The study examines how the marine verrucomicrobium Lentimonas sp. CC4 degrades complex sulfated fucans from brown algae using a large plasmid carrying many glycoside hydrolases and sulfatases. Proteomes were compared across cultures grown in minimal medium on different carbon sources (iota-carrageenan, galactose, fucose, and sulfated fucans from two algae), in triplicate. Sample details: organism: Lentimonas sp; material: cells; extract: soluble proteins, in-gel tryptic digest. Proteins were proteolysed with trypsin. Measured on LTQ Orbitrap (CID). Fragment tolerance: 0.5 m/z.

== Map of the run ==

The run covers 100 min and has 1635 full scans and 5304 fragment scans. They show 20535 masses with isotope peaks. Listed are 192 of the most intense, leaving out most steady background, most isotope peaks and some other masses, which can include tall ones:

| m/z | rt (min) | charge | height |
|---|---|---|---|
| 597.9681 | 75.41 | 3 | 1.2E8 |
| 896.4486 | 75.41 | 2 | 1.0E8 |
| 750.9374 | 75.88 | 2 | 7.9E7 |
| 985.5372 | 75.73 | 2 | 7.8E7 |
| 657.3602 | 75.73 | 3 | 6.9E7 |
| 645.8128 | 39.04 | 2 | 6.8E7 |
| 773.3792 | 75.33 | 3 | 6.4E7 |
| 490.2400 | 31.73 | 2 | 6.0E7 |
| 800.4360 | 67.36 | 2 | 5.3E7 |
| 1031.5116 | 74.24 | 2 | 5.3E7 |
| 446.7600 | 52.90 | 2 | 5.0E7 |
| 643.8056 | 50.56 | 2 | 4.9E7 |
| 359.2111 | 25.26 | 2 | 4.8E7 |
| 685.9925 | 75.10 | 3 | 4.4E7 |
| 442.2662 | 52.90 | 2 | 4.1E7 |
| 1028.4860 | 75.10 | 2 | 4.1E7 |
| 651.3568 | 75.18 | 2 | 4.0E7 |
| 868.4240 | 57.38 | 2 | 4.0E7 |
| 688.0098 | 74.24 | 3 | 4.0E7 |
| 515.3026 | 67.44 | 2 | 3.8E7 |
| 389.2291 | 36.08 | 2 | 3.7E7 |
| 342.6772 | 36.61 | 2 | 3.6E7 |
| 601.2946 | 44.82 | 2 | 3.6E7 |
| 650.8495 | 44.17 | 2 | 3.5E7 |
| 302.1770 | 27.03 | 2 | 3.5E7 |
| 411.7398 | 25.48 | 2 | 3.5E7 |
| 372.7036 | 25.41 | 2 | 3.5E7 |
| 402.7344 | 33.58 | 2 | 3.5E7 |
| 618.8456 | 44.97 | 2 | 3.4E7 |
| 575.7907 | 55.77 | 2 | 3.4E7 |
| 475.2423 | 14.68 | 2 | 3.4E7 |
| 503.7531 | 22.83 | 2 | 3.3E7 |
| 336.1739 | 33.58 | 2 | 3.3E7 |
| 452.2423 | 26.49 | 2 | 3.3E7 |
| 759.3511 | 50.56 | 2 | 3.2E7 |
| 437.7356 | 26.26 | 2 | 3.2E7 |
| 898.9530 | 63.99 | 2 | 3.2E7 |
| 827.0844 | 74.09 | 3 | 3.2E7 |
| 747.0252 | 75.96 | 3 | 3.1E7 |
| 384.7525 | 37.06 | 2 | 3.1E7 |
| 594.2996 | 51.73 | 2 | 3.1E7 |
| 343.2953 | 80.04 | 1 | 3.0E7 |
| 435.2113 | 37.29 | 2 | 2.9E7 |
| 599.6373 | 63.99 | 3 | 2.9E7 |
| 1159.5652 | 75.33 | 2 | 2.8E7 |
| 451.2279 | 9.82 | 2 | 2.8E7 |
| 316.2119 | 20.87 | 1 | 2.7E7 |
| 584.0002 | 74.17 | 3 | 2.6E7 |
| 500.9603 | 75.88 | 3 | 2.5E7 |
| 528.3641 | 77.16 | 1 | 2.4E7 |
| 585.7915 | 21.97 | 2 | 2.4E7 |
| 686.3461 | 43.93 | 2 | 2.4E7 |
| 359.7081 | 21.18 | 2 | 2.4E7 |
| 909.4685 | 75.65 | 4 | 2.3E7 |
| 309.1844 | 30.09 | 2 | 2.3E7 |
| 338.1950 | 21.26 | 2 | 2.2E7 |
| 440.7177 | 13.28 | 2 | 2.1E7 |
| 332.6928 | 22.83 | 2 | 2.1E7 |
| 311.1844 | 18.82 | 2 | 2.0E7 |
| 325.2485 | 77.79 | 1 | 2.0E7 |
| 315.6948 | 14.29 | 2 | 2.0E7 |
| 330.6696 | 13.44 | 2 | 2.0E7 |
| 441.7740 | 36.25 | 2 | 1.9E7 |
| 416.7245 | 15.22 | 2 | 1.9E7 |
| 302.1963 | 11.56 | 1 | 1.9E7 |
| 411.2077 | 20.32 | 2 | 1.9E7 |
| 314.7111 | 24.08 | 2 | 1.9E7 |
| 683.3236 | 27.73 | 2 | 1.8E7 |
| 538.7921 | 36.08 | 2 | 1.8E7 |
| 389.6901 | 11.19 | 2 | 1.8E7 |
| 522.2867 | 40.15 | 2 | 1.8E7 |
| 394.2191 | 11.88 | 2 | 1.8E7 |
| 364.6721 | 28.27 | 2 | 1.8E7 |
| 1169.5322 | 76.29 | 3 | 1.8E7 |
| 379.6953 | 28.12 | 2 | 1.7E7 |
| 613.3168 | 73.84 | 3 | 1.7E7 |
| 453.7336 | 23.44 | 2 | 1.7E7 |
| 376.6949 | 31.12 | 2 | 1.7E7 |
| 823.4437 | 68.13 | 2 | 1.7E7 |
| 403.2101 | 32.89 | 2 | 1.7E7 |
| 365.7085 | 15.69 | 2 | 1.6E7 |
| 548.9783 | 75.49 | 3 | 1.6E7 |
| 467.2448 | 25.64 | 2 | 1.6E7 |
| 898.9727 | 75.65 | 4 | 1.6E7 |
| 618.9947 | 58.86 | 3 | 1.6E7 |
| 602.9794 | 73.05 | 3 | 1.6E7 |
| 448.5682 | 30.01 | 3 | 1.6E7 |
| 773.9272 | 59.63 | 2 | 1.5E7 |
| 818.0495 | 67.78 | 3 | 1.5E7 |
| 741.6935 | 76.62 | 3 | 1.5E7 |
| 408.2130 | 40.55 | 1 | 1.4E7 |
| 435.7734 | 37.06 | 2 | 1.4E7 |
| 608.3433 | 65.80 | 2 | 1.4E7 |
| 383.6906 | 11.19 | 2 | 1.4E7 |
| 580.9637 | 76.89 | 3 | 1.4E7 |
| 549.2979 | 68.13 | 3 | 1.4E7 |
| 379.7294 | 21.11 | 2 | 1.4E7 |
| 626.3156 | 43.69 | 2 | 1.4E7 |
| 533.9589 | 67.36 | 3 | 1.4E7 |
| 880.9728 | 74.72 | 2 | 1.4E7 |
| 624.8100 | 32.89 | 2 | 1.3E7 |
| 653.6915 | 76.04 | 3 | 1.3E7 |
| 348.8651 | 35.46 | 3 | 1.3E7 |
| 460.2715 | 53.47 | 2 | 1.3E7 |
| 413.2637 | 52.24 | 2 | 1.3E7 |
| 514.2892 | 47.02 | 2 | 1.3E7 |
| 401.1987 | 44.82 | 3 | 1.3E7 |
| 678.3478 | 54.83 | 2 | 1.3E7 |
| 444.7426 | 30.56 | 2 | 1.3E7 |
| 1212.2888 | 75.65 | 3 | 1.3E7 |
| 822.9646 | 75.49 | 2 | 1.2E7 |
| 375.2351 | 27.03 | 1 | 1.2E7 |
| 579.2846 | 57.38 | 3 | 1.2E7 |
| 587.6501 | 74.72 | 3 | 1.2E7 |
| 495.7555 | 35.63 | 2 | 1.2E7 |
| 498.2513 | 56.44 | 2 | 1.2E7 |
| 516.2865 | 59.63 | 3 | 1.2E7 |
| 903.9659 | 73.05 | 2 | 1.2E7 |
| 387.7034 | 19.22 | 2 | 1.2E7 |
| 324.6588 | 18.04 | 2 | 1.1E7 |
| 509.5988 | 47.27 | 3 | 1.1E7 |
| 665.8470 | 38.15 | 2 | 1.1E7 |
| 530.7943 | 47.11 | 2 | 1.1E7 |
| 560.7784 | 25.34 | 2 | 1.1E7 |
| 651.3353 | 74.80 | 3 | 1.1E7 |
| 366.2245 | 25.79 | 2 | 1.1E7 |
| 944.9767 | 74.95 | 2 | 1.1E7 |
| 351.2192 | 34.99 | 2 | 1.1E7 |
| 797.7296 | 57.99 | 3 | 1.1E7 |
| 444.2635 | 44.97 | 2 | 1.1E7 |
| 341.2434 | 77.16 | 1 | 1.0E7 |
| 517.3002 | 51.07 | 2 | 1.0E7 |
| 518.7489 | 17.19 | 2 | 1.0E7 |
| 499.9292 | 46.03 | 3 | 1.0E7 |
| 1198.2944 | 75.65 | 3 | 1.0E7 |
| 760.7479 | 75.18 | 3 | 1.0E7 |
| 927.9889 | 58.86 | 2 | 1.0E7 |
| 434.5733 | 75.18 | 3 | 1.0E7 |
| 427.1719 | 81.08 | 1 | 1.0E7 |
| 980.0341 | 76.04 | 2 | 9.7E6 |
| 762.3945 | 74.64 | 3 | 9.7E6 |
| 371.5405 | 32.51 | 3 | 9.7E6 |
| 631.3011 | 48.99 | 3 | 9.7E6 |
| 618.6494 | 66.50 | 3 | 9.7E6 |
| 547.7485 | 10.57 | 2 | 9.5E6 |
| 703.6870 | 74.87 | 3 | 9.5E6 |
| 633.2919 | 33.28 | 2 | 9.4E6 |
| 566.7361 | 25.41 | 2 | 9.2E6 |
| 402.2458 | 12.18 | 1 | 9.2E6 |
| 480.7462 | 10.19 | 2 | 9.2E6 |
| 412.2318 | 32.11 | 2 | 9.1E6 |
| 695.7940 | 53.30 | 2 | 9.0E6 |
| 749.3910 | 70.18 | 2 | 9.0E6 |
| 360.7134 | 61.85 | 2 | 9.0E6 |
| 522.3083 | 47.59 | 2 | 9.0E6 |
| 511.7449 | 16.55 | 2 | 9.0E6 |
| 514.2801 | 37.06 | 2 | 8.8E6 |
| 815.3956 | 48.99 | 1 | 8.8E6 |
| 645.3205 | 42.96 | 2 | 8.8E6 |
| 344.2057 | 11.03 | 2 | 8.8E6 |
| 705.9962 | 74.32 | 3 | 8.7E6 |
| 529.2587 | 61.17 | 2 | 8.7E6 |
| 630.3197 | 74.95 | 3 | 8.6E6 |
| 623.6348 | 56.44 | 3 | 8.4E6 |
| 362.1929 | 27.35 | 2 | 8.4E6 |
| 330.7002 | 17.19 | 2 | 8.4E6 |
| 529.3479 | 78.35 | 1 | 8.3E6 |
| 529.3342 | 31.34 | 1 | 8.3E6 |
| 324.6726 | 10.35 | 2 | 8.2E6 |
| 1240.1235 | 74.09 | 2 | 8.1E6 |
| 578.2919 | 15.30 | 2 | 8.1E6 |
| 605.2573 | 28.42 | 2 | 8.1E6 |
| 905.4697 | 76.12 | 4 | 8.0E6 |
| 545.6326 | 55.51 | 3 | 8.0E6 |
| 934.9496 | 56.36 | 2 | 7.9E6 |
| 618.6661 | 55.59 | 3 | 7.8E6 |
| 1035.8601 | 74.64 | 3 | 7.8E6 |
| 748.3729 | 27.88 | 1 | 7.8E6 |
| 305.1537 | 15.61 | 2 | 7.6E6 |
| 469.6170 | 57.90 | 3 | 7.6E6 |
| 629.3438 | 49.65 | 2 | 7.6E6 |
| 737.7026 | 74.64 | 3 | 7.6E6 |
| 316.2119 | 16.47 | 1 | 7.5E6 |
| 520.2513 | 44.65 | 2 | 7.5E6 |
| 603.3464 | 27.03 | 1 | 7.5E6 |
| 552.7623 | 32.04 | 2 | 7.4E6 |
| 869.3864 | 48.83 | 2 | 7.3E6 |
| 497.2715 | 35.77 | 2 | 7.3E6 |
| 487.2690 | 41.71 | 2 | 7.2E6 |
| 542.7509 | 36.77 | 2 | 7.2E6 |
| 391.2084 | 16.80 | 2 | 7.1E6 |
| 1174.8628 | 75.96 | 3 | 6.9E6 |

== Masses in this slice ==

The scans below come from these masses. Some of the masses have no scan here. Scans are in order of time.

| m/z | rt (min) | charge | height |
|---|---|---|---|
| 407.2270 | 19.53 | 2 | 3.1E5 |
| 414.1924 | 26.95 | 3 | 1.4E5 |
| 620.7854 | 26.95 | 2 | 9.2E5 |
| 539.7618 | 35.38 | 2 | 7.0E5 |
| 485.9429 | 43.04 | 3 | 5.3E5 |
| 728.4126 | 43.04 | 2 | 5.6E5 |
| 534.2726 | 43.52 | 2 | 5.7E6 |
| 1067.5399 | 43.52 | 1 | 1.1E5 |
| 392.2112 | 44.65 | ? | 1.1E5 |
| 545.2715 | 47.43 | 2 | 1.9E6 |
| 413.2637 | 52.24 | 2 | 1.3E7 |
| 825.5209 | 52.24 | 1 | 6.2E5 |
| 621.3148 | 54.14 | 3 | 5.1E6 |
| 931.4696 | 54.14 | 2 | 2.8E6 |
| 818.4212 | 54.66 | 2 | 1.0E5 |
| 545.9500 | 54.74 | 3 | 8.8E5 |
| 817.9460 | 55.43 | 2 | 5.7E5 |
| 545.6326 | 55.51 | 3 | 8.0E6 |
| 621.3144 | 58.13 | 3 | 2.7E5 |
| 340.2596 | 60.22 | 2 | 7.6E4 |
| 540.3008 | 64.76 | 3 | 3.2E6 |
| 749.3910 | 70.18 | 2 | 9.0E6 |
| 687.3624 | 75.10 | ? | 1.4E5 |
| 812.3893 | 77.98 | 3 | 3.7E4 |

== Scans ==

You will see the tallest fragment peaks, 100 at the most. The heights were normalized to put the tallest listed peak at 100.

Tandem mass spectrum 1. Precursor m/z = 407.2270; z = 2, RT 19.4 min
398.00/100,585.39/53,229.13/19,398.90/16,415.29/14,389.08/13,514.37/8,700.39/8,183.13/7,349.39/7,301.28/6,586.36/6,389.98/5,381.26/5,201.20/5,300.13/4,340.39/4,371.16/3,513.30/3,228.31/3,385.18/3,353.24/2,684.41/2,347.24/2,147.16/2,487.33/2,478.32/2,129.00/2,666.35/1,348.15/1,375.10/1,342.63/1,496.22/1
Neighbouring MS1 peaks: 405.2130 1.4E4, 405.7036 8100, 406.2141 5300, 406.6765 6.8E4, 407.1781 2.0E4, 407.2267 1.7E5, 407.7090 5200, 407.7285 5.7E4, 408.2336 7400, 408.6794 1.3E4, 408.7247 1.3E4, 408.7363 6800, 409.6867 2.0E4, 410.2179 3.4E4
Marked peaks:
- 147.16: y(1) +K
- 301.28: y(3) +PG
- 415.29: y(4) +N
- 514.37: y(5) +V
- 585.39: y(6) +A
- 700.39: y(7) +D
- 229.13: b(2) +LD
- 300.13: b(3) +A
- 513.30: b(5) +VN
- 381.26: b(4)-H2O
- 201.20: a(2)
- 398.00: parent-H2O²⁺
- 586.36: y(6) M+1
Peptide call: LDAVNPGK - 0.99

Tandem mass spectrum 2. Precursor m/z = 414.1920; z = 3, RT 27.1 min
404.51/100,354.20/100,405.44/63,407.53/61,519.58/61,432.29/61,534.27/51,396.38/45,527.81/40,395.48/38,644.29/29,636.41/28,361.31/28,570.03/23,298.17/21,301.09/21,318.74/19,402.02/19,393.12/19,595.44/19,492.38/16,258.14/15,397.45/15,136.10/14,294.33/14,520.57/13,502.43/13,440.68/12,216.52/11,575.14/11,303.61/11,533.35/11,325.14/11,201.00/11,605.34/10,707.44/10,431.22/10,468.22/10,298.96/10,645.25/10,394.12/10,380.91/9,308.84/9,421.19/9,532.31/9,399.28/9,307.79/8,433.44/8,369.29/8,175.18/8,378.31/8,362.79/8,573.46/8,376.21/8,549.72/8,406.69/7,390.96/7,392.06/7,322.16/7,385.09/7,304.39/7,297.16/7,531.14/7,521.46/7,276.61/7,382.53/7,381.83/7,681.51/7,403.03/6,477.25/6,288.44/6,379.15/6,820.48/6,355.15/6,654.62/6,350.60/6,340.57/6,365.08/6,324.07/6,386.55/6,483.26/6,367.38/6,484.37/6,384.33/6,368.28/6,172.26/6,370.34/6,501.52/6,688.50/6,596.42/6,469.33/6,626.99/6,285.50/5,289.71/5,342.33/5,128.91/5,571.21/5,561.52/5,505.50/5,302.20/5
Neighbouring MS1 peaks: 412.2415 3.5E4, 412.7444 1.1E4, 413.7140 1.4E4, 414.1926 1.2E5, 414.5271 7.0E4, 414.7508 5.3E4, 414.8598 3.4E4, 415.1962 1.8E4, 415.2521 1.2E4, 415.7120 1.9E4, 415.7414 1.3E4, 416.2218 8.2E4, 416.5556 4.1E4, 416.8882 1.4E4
Marked peaks:
- 175.18: y(1) +R
- 361.31: y(3) +GE
- 432.29: y(4) +A
- 636.41: y(6) +GM(+15.99)
- 318.74: y(6)²⁺
- 707.44: y(7) +A
- 354.20: y(7)²⁺
- 820.48: y(8) +I
- 492.38: y(9)²⁺ +Y
- 527.81: y(10)²⁺ +A
- 258.14: b(3) +GEA
- 421.19: b(4) +Y
- 534.27: b(5) +I
- 605.34: b(6) +A
- 440.68: b(9)²⁺ +GM(+15.99)A
- 294.33: b(6)-H2O²⁺
- 396.38: b(8)-H2O²⁺
- 136.10: imm Y
- 433.44: y(4) M+1
Peptide call: GEAYIAGM(+15.99)AGER - 0.99

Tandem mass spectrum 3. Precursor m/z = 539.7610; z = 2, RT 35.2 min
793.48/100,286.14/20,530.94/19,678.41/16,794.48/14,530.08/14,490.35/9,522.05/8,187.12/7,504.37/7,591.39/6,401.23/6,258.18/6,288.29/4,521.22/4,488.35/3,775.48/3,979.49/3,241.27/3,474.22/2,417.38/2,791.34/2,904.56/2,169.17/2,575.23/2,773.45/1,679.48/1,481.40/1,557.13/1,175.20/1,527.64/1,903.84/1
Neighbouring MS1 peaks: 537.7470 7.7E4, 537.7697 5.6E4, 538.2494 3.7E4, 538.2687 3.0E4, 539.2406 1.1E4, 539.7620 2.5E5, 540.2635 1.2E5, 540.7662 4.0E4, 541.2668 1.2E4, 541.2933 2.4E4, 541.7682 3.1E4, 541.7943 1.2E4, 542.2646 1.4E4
Marked peaks:
- 175.20: y(1) +R
- 288.29: y(2) +I
- 417.38: y(3) +E
- 504.37: y(4) +S
- 591.39: y(5) +S
- 678.41: y(6) +S
- 793.48: y(7) +D
- 979.49: y(8) +W
- 490.35: y(8)²⁺
- 286.14: b(2) +VW
- 401.23: b(3) +D
- 488.35: b(4) +S
- 904.56: b(8)
- 775.48: y(7)-H2O
- 258.18: a(2)
- 530.94: parent-H2O²⁺
- 679.48: y(6) M+1
- 794.48: y(7) M+1
Peptide call: VWDSSSEIR - 0.99

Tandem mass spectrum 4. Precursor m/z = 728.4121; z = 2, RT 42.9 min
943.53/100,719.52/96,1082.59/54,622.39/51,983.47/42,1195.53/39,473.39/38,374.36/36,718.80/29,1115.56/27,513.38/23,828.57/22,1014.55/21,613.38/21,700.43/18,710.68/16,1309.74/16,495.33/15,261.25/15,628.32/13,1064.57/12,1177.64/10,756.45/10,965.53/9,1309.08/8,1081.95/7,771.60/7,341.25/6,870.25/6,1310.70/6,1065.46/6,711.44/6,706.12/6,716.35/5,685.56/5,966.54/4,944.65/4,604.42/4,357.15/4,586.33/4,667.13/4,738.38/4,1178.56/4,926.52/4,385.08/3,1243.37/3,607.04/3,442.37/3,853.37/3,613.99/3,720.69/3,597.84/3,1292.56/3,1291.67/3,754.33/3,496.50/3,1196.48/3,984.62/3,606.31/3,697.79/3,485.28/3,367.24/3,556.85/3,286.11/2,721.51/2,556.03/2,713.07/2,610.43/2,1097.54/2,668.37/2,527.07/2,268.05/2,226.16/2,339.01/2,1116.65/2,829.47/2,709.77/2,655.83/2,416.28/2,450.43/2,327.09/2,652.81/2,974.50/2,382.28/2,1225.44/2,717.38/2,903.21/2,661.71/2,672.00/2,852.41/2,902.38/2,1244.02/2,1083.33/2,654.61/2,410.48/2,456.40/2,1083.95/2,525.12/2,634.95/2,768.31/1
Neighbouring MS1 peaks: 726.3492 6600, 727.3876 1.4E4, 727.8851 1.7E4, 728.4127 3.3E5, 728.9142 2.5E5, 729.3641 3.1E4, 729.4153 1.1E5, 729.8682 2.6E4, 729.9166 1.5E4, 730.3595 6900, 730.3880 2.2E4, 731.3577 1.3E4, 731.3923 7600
Marked peaks:
- 261.25: y(2) +NK
- 374.36: y(3) +L
- 473.39: y(4) +V
- 586.33: y(5) +I
- 700.43: y(6) +N
- 771.60: y(7) +A
- 828.57: y(8) +G
- 943.53: y(9) +D
- 1014.55: y(10) +A
- 1115.56: y(11) +T
- 622.39: y(12)²⁺ +Q
- 341.25: b(3) +IVQ
- 442.37: b(4) +T
- 513.38: b(5) +A
- 628.32: b(6) +D
- 756.45: b(8) +GA
- 983.47: b(10) +NI
- 1082.59: b(11) +V
- 1195.53: b(12) +L
- 1309.74: b(13) +N
- 357.15: y(3)-NH3
- 926.52: y(9)-NH3
- 1097.54: y(11)-H2O
- 613.38: y(12)-H2O²⁺
- 495.33: b(5)-H2O
- 610.43: b(6)-H2O
- 738.38: b(8)-H2O
- 853.37: b(9)-NH3
- 965.53: b(10)-H2O
- 1064.57: b(11)-H2O
- 1177.64: b(12)-H2O
- 1291.67: b(13)-H2O
- 485.28: a(5)
- 719.52: parent-H2O²⁺
- 496.50: b(5)-H2O M+1
- 829.47: y(8) M+1
- 944.65: y(9) M+1
- 984.62: b(10) M+1
- 1116.65: y(11) M+1
- 1196.48: b(12) M+1
- 1310.70: b(13) M+1
Peptide call: IVQTADGANIVLNK - 0.99

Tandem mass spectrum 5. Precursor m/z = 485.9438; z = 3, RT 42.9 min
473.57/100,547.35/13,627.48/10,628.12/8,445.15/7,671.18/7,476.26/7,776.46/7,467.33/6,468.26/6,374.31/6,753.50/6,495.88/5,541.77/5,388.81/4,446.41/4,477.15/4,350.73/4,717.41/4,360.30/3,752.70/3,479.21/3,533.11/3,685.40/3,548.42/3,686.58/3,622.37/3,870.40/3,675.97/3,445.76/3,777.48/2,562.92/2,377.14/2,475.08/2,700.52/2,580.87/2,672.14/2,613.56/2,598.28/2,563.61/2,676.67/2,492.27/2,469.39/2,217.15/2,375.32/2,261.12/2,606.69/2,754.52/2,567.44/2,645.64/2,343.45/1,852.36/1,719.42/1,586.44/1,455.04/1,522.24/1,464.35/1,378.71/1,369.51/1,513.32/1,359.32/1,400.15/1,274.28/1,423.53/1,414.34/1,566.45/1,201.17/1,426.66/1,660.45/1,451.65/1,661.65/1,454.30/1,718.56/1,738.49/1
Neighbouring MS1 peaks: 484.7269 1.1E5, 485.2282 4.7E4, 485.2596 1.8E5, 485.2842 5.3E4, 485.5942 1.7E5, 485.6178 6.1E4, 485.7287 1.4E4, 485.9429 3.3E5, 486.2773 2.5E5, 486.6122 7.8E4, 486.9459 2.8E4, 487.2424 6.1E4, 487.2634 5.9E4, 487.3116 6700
Same neutral mass as scan 4, in a different charge state and at about the same time. Recurring here: that scan's y(3), y(4), y(6) and y(12)²⁺.
Marked peaks:
- 374.31: y(3) +LNK
- 473.57: y(4) +V
- 700.52: y(6) +NI
- 622.37: y(12)²⁺
- 685.40: b(7)
- 870.40: b(9) +AN
- 375.32: y(3) M+1
Peptide call: IVQTADGANIVLNK - 0.99

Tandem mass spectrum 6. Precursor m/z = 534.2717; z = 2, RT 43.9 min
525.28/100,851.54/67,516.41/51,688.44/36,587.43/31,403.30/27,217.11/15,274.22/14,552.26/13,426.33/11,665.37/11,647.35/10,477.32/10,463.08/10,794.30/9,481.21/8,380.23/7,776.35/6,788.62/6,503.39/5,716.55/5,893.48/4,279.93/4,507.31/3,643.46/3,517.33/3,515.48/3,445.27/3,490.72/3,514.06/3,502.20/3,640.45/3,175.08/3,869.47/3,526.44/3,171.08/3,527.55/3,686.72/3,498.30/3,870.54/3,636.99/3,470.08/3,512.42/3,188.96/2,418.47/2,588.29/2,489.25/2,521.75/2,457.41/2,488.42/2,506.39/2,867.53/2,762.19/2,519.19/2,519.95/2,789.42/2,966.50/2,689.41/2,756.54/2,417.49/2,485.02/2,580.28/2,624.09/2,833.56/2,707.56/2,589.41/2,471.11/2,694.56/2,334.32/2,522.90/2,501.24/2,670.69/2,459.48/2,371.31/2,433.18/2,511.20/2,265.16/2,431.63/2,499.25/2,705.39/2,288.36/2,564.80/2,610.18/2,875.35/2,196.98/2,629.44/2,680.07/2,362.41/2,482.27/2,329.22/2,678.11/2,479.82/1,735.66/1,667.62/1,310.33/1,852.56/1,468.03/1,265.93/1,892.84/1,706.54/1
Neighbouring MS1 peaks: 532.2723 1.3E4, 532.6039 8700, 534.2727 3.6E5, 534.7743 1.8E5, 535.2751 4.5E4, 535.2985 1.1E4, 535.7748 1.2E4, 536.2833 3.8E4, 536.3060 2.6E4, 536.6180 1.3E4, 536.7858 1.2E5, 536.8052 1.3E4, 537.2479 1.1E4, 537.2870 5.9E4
Marked peaks:
- 175.08: y(1) +R
- 274.22: y(2) +V
- 403.30: y(3) +E
- 516.41: y(4) +L
- 587.43: y(5) +A
- 688.44: y(6) +T
- 851.54: y(7) +Y
- 426.33: y(7)²⁺
- 217.11: b(2) +TD
- 380.23: b(3) +Y
- 481.21: b(4) +T
- 552.26: b(5) +A
- 665.37: b(6) +L
- 794.30: b(7) +E
- 893.48: b(8) +V
- 498.30: y(4)-H2O
- 647.35: b(6)-H2O
- 776.35: b(7)-H2O
- 525.28: parent-H2O²⁺
- 482.27: b(4) M+1
- 517.33: y(4) M+1
- 588.29: y(5) M+1
- 689.41: y(6) M+1
- 852.56: y(7) M+1
Peptide call: TDYTALEVR - 0.99

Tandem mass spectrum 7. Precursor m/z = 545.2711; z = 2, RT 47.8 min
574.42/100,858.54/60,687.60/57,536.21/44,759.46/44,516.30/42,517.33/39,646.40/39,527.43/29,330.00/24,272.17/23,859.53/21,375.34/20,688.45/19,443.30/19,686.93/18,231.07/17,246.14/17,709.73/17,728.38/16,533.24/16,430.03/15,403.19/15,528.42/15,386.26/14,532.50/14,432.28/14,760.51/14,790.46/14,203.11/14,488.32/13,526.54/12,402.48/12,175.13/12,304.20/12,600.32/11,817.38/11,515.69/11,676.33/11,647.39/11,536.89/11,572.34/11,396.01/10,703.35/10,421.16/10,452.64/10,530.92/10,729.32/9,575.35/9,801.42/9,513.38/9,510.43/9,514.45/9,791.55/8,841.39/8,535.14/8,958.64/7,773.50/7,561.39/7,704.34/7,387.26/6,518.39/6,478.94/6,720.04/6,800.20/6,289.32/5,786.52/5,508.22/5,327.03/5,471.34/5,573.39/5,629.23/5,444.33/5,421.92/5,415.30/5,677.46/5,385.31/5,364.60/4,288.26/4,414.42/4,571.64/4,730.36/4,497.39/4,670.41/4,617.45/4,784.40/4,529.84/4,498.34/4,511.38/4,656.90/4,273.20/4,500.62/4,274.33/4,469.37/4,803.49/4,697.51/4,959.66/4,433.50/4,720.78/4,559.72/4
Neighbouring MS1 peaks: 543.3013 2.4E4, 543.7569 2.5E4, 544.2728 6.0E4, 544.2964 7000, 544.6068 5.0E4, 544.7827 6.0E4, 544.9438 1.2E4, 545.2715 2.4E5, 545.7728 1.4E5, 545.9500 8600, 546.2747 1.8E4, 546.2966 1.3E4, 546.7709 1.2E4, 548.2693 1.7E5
Marked peaks:
- 175.13: y(1) +R
- 289.32: y(2) +N
- 402.48: y(3) +L
- 574.42: y(5) +GD
- 687.60: y(6) +I
- 786.52: y(7) +V
- 958.64: y(9) +GD
- 304.20: b(3) +MGD
- 403.19: b(4) +V
- 516.30: b(5) +I
- 801.42: b(8) +GDL
- 272.17: y(2)-NH3
- 375.34: a(4)
- 536.21: parent-H2O²⁺
- 575.35: y(5) M+1
- 959.66: y(9) M+1
Peptide call: MGDVIGDLNR - 0.99

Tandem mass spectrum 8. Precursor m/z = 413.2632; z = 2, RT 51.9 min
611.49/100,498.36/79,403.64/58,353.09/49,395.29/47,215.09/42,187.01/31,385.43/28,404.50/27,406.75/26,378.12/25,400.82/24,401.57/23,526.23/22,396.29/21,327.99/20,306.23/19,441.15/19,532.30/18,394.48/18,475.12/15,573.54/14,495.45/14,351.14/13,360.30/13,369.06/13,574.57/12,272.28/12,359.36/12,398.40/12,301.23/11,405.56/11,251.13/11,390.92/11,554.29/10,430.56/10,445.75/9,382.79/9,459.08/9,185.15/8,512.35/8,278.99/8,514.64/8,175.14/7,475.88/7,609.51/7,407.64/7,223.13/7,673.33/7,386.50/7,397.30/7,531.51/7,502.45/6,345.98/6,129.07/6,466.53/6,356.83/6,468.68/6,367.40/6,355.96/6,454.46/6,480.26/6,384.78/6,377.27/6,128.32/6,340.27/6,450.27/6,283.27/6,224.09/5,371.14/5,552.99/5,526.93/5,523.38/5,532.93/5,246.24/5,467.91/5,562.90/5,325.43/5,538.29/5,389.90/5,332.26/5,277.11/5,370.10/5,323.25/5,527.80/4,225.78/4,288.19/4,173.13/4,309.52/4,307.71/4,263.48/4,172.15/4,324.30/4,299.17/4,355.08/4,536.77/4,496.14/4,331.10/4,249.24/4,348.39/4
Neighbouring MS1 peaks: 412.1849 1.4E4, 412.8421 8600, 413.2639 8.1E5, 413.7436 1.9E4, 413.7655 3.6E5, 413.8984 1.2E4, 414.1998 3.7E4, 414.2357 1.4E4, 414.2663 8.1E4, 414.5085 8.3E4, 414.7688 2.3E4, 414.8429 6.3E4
Marked peaks:
- 175.14: y(1) +R
- 272.28: y(2) +P
- 385.43: y(3) +I
- 498.36: y(4) +L
- 611.49: y(5) +I
- 306.23: y(5)²⁺
- 215.09: b(2) +DV
- 327.99: b(3) +I
- 441.15: b(4) +L
- 554.29: b(5) +I
- 187.01: a(2)
- 386.50: y(3) M+1
Peptide call: DVILIPR - 0.95

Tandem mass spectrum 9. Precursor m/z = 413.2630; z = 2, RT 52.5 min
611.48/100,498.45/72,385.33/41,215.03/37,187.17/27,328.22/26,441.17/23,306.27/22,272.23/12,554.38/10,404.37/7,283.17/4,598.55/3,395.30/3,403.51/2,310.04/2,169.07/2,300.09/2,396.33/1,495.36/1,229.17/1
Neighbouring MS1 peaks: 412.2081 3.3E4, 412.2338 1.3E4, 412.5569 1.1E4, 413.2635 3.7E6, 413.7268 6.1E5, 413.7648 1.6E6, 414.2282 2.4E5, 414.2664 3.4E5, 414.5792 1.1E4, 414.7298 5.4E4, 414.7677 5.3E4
Same precursor as scan 8. Recurring here: scan 8's b(3), b(4), b(5), y(2), y(3), y(4), y(5) and y(5)²⁺.
Marked peaks:
- 272.23: y(2) +PR
- 385.33: y(3) +I
- 498.45: y(4) +L
- 611.48: y(5) +I
- 306.27: y(5)²⁺
- 215.03: b(2) +DV
- 328.22: b(3) +I
- 441.17: b(4) +L
- 554.38: b(5) +I
- 187.17: a(2)
- 404.37: parent-H2O²⁺
Peptide call: DVILIPR - 0.95

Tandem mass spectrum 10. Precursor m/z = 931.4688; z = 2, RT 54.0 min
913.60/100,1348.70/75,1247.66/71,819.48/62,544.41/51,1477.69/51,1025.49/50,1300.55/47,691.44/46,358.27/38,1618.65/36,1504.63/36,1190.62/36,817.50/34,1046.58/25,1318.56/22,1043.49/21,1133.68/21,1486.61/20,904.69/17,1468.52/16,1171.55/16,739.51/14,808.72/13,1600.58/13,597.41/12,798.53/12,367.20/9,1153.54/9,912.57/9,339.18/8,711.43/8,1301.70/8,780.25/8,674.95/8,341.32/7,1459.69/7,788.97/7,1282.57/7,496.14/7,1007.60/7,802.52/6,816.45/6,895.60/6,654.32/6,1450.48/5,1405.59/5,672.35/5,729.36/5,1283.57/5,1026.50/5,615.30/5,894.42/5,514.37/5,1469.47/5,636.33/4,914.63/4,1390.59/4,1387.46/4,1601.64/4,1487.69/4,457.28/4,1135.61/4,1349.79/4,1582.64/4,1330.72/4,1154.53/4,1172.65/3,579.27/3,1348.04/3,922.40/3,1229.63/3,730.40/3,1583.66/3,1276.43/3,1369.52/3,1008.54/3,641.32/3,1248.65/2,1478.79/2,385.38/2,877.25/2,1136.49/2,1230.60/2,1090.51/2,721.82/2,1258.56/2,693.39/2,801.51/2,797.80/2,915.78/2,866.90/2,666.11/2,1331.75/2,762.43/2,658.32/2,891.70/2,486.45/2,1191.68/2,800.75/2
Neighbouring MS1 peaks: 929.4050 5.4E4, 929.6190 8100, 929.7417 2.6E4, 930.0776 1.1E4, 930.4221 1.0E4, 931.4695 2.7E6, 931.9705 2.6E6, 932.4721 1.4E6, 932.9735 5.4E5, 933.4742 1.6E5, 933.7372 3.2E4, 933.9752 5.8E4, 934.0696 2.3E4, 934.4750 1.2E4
Marked peaks:
- 358.27: y(3) +NPK
- 457.28: y(4) +V
- 544.41: y(5) +S
- 691.44: y(6) +F
- 819.48: y(7) +Q
- 1046.58: y(9) +NI
- 1133.68: y(10) +S
- 1190.62: y(11) +G
- 1247.66: y(12) +G
- 1348.70: y(13) +T
- 674.95: y(13)²⁺
- 1477.69: y(14) +E
- 739.51: y(14)²⁺
- 788.97: y(15)²⁺ +V
- 817.50: y(16)²⁺ +G
- 385.38: b(4)
- 514.37: b(5) +E
- 615.30: b(6) +T
- 672.35: b(7) +G
- 729.36: b(8) +G
- 816.45: b(9) +S
- 1043.49: b(11) +NI
- 1171.55: b(12) +Q
- 1318.56: b(13) +F
- 1405.59: b(14) +S
- 1504.63: b(15) +V
- 1618.65: b(16) +N
- 802.52: y(7)-NH3
- 1229.63: y(12)-H2O
- 1330.72: y(13)-H2O
- 1459.69: y(14)-H2O
- 367.20: b(4)-H2O
- 496.14: b(5)-H2O
- 597.41: b(6)-H2O
- 654.32: b(7)-H2O
- 711.43: b(8)-H2O
- 798.53: b(9)-H2O
- 912.57: b(10)-H2O
- 1025.49: b(11)-H2O
- 1153.54: b(12)-H2O
- 1300.55: b(13)-H2O
- 1486.61: b(15)-H2O
- 1600.58: b(16)-H2O
- 730.40: b(8) M+1
- 1191.68: y(11) M+1
- 1248.65: y(12) M+1
- 1349.79: y(13) M+1
- 1478.79: y(14) M+1
Peptide call: EVGVETGGSNIQFSVNPK - 0.99

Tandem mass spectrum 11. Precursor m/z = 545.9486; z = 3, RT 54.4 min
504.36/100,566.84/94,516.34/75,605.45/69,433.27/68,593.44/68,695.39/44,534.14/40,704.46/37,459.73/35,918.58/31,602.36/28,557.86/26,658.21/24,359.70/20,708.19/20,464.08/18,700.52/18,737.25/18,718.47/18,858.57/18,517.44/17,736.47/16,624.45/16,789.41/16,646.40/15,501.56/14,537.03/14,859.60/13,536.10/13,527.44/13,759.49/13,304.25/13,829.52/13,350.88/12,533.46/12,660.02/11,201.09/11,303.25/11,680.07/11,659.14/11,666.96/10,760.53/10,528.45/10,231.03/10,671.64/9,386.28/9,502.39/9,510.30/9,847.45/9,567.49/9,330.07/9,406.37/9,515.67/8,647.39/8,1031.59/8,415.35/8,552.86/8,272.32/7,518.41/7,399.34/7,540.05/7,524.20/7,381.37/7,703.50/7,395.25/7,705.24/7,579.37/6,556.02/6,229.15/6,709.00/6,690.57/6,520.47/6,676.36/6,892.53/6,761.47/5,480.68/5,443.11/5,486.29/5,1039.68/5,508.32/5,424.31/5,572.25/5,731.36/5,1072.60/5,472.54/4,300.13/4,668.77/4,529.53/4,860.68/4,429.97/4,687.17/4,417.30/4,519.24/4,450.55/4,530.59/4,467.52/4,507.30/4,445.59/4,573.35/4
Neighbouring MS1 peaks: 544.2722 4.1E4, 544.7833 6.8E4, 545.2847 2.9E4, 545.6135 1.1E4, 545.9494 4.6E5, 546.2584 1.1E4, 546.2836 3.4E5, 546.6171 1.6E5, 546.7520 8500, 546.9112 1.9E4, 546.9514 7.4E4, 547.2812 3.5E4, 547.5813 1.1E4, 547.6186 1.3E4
Marked peaks:
- 304.25: y(2) +ER
- 433.27: y(3) +Q(+0.98)
- 504.36: y(4) +A
- 605.45: y(5) +T
- 303.25: y(5)²⁺
- 718.47: y(6) +L
- 847.45: y(7) +E
- 424.31: y(7)²⁺
- 704.46: y(13)²⁺
- 229.15: b(2) +DL
- 508.32: b(5) +AAH
- 579.37: b(6) +A
- 676.36: b(7) +P
- 918.58: b(9) +IE
- 459.73: b(9)²⁺
- 1031.59: b(10) +L
- 516.34: b(10)²⁺
- 566.84: b(11)²⁺ +T
- 602.36: b(12)²⁺ +A
- 666.96: b(13)²⁺ +Q(+0.98)
- 486.29: y(4)-H2O
- 829.52: y(7)-H2O
- 386.28: b(8)-H2O²⁺
- 557.86: b(11)-H2O²⁺
- 593.44: b(12)-H2O²⁺
- 272.32: a(3)
Peptide call: DLAAHAPIELTAQ(+0.98)ER - 0.99

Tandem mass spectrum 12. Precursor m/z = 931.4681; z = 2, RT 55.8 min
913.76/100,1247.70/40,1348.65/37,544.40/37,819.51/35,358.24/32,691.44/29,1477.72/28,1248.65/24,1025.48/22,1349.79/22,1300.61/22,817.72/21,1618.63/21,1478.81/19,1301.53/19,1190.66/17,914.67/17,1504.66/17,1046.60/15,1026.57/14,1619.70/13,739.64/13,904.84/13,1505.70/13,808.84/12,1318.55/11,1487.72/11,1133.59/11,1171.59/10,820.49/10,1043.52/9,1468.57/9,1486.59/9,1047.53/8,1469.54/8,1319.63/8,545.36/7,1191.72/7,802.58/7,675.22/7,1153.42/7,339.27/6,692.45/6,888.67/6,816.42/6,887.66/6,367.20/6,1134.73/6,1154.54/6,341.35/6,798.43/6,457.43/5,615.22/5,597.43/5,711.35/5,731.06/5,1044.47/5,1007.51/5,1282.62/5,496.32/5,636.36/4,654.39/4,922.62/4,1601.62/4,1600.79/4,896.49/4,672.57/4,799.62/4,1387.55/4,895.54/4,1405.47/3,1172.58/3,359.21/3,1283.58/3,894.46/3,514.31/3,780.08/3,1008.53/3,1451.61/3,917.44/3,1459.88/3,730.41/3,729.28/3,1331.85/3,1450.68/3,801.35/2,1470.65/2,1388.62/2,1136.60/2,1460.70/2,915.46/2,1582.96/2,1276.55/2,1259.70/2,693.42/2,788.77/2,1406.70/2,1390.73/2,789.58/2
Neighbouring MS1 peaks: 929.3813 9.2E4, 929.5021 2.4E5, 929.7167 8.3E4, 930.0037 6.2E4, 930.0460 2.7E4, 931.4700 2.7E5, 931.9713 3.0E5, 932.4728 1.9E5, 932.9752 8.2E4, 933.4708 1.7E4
Same precursor as scan 10, but 2 min later. Shared peaks include scan 10's y(9), y(10), y(11), y(12), y(13), y(14), y(14)²⁺ and y(16)²⁺.
Marked peaks:
- 358.24: y(3) +NPK
- 457.43: y(4) +V
- 544.40: y(5) +S
- 691.44: y(6) +F
- 819.51: y(7) +Q
- 1046.60: y(9) +NI
- 1133.59: y(10) +S
- 1190.66: y(11) +G
- 1247.70: y(12) +G
- 1348.65: y(13) +T
- 1477.72: y(14) +E
- 739.64: y(14)²⁺
- 817.72: y(16)²⁺ +GV
- 514.31: b(5)
- 729.28: b(8) +TGG
- 816.42: b(9) +S
- 1043.52: b(11) +NI
- 1171.59: b(12) +Q
- 1318.55: b(13) +F
- 1504.66: b(15) +SV
- 367.20: b(4)-H2O
- 496.32: b(5)-H2O
- 597.43: b(6)-H2O
- 654.39: b(7)-H2O
- 711.35: b(8)-H2O
- 798.43: b(9)-H2O
- 1025.48: b(11)-H2O
- 1300.61: b(13)-H2O
- 1487.72: b(15)-NH3
- 1600.79: b(16)-H2O
- 922.62: parent-H2O²⁺
- 359.21: y(3) M+1
- 545.36: y(5) M+1
- 692.45: y(6) M+1
- 820.49: y(7) M+1
- 1026.57: b(11)-H2O M+1
- 1044.47: b(11) M+1
- 1047.53: y(9) M+1
- 1134.73: y(10) M+1
- 1191.72: y(11) M+1
- 1248.65: y(12) M+1
- 1301.53: b(13)-H2O M+1
- 1319.63: b(13) M+1
- 1349.79: y(13) M+1
- 1478.81: y(14) M+1
- 1505.70: b(15) M+1
- 1601.62: b(16)-H2O M+1
Peptide call: EVGVETGGSNIQFSVNPK - 0.99

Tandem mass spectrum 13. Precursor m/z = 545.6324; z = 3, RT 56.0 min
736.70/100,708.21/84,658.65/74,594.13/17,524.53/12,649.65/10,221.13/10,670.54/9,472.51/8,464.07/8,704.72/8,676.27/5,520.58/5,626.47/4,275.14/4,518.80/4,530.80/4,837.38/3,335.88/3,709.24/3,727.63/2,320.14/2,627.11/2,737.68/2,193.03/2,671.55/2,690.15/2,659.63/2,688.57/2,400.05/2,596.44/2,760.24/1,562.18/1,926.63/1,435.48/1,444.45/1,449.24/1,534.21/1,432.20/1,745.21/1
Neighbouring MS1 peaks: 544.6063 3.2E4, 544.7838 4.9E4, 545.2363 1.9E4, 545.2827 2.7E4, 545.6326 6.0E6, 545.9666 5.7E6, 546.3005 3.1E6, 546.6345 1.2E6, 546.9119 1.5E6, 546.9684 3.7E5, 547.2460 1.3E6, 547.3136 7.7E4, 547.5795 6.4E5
Marked peaks:
- 670.54: y(6)
- 335.88: y(6)²⁺
- 464.07: y(9)²⁺ +GAK
- 520.58: y(10)²⁺ +I
- 594.13: y(11)²⁺ +M(+15.99)
- 658.65: y(12)²⁺ +Q(+0.98)
- 708.21: y(13)²⁺ +V
- 472.51: y(13)³⁺
- 736.70: y(14)²⁺ +G
- 221.13: b(2) +YG
- 320.14: b(3) +V
- 449.24: b(4) +Q(+0.98)
- 837.38: b(8)
- 649.65: y(12)-H2O²⁺
- 727.63: y(14)-H2O²⁺
- 193.03: a(2)
- 671.55: y(6) M+1
Peptide call: YGVQ(+0.98)M(+15.99)IGAKPEAIIK - 0.99

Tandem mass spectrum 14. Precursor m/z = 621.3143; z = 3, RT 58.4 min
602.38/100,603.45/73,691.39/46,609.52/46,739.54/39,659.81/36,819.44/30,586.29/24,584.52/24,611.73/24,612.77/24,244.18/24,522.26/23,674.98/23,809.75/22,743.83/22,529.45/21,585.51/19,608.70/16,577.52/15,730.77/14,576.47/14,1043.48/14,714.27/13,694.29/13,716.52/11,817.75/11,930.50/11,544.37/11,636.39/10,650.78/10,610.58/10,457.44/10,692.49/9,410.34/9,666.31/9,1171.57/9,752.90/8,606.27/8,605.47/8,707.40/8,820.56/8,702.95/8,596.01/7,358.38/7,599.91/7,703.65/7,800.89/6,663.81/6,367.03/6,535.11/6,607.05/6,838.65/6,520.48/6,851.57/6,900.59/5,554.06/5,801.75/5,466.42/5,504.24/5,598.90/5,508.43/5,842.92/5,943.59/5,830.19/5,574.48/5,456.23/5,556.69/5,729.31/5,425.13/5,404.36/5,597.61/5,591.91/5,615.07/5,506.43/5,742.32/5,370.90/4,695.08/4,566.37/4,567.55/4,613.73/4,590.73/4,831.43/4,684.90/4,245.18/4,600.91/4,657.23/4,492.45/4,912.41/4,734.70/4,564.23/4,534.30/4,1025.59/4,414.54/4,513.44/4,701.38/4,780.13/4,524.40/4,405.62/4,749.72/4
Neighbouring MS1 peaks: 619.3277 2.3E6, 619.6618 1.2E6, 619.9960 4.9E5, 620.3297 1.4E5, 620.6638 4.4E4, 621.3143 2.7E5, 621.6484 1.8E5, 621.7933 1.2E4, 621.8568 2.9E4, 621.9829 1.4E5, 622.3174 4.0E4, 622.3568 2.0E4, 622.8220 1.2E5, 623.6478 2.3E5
Same neutral mass as scan 12, in a different charge state, but 3 min later. Recurring here: that scan's b(8), b(11), b(12), y(5), y(6), y(7), y(14)²⁺ and y(16)²⁺.
Marked peaks:
- 244.18: y(2) +PK
- 544.37: y(5) +SVN
- 691.39: y(6) +F
- 819.44: y(7) +Q
- 410.34: y(7)²⁺
- 596.01: y(11)²⁺
- 674.98: y(13)²⁺ +TG
- 739.54: y(14)²⁺ +E
- 817.75: y(16)²⁺ +GV
- 729.31: b(8)
- 930.50: b(10) +SN
- 1043.48: b(11) +I
- 522.26: b(11)²⁺
- 1171.57: b(12) +Q
- 586.29: b(12)²⁺
- 659.81: b(13)²⁺ +F
- 752.90: b(15)²⁺ +SV
- 577.52: b(12)-H2O²⁺
- 650.78: b(13)-H2O²⁺
- 694.29: b(14)-H2O²⁺
- 743.83: b(15)-H2O²⁺
- 692.49: y(6) M+1
- 820.56: y(7) M+1
Peptide call: EVGVETGGSNIQFSVNPK - 0.99

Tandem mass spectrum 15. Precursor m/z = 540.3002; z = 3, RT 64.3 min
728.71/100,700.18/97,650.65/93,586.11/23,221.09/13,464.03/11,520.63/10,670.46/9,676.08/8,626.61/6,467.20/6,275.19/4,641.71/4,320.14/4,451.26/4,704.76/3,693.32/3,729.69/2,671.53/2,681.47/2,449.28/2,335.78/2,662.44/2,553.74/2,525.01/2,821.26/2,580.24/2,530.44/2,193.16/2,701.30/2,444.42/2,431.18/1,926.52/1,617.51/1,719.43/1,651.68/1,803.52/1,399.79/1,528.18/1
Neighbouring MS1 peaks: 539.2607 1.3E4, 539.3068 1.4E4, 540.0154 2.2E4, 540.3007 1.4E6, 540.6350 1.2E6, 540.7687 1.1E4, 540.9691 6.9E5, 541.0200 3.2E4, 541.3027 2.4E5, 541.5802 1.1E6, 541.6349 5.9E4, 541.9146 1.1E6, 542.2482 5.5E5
Against scan 13, the neutral mass is about 16.00 Da lighter. The peaks in common include scan 13's b(2), b(3), y(6), y(9)²⁺ and y(10)²⁺. Shifted by that mass, divided by the ion's charge: that scan's y(11)²⁺ to 586.11, y(12)²⁺ to 650.65, y(13)²⁺ to 700.18, y(14)²⁺ to 728.71.
Marked peaks:
- 670.46: y(6)
- 926.52: y(9) +GAK
- 464.03: y(9)²⁺
- 520.63: y(10)²⁺ +I
- 586.11: y(11)²⁺ +M
- 650.65: y(12)²⁺ +Q(+0.98)
- 700.18: y(13)²⁺ +V
- 728.71: y(14)²⁺ +G
- 221.09: b(2) +YG
- 320.14: b(3) +V
- 693.32: b(6) +Q(+0.98)MI
- 671.53: y(6) M+1
Peptide call: YGVQ(+0.98)MIGAKPEAIIK - 0.99

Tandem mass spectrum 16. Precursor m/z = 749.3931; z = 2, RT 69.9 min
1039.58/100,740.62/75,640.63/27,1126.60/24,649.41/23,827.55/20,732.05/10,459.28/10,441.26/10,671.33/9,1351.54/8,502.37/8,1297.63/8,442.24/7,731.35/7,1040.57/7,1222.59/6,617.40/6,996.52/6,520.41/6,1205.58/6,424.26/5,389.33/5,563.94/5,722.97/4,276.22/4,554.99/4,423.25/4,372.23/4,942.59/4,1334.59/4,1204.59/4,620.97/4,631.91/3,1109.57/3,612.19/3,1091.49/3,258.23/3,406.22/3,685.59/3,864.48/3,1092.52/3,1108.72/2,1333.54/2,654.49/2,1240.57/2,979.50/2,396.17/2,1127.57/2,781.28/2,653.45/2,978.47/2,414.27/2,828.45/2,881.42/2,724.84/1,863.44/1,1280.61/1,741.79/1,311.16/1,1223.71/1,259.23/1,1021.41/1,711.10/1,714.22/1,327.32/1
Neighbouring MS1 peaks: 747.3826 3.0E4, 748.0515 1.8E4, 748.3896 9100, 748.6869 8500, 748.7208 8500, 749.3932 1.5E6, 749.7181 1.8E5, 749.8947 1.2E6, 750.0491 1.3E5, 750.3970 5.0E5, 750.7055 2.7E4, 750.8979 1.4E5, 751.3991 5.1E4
Marked peaks:
- 276.22: y(2) +EK
- 389.33: y(3) +I
- 502.37: y(4) +L
- 617.40: y(5) +D
- 827.55: y(7) +PL
- 942.59: y(8) +D
- 1039.58: y(9) +P
- 520.41: y(9)²⁺
- 1126.60: y(10) +S
- 563.94: y(10)²⁺
- 1240.57: y(11) +N
- 620.97: y(11)²⁺
- 1297.63: y(12) +G
- 649.41: y(12)²⁺
- 459.28: b(5)
- 671.33: b(7) +PD
- 996.52: b(10) +PLD
- 1351.54: b(13) +LIE
- 1108.72: y(10)-H2O
- 640.63: y(12)-H2O²⁺
- 441.26: b(5)-H2O
- 863.44: b(9)-H2O
- 864.48: b(9)-NH3
- 978.47: b(10)-H2O
- 979.50: b(10)-NH3
- 1091.49: b(11)-H2O
- 1204.59: b(12)-H2O
- 1205.58: b(12)-NH3
- 1334.59: b(13)-NH3
- 740.62: parent-H2O²⁺
- 828.45: y(7) M+1
- 1040.57: y(9) M+1
- 1127.57: y(10) M+1
Peptide call: SLGNSPDPLDLIEK - 0.99

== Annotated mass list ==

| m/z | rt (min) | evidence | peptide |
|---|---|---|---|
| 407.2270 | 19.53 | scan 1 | LDAVNPGK |
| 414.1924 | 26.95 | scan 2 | GEAYIAGM(+15.99)AGER |
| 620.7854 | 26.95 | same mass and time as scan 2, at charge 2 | GEAYIAGM(+15.99)AGER |
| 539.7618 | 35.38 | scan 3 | VWDSSSEIR |
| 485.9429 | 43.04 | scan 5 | IVQTADGANIVLNK |
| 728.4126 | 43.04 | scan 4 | IVQTADGANIVLNK |
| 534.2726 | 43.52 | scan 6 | TDYTALEVR |
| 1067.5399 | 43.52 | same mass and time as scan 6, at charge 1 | TDYTALEVR |
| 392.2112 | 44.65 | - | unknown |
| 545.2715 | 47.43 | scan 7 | MGDVIGDLNR |
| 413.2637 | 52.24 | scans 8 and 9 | DVILIPR |
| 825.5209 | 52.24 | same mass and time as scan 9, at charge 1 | DVILIPR |
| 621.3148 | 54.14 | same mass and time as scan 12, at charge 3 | EVGVETGGSNIQFSVNPK |
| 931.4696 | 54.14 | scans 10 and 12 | EVGVETGGSNIQFSVNPK |
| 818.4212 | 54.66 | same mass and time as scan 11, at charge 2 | DLAAHAPIELTAQ(+0.98)ER |
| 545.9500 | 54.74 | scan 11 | DLAAHAPIELTAQ(+0.98)ER |
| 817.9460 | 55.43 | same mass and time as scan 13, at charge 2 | YGVQ(+0.98)M(+15.99)IGAKPEAIIK |
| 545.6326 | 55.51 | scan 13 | YGVQ(+0.98)M(+15.99)IGAKPEAIIK |
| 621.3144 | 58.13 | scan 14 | EVGVETGGSNIQFSVNPK |
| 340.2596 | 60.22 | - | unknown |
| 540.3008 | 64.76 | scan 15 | YGVQ(+0.98)MIGAKPEAIIK |
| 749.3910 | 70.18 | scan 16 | SLGNSPDPLDLIEK |
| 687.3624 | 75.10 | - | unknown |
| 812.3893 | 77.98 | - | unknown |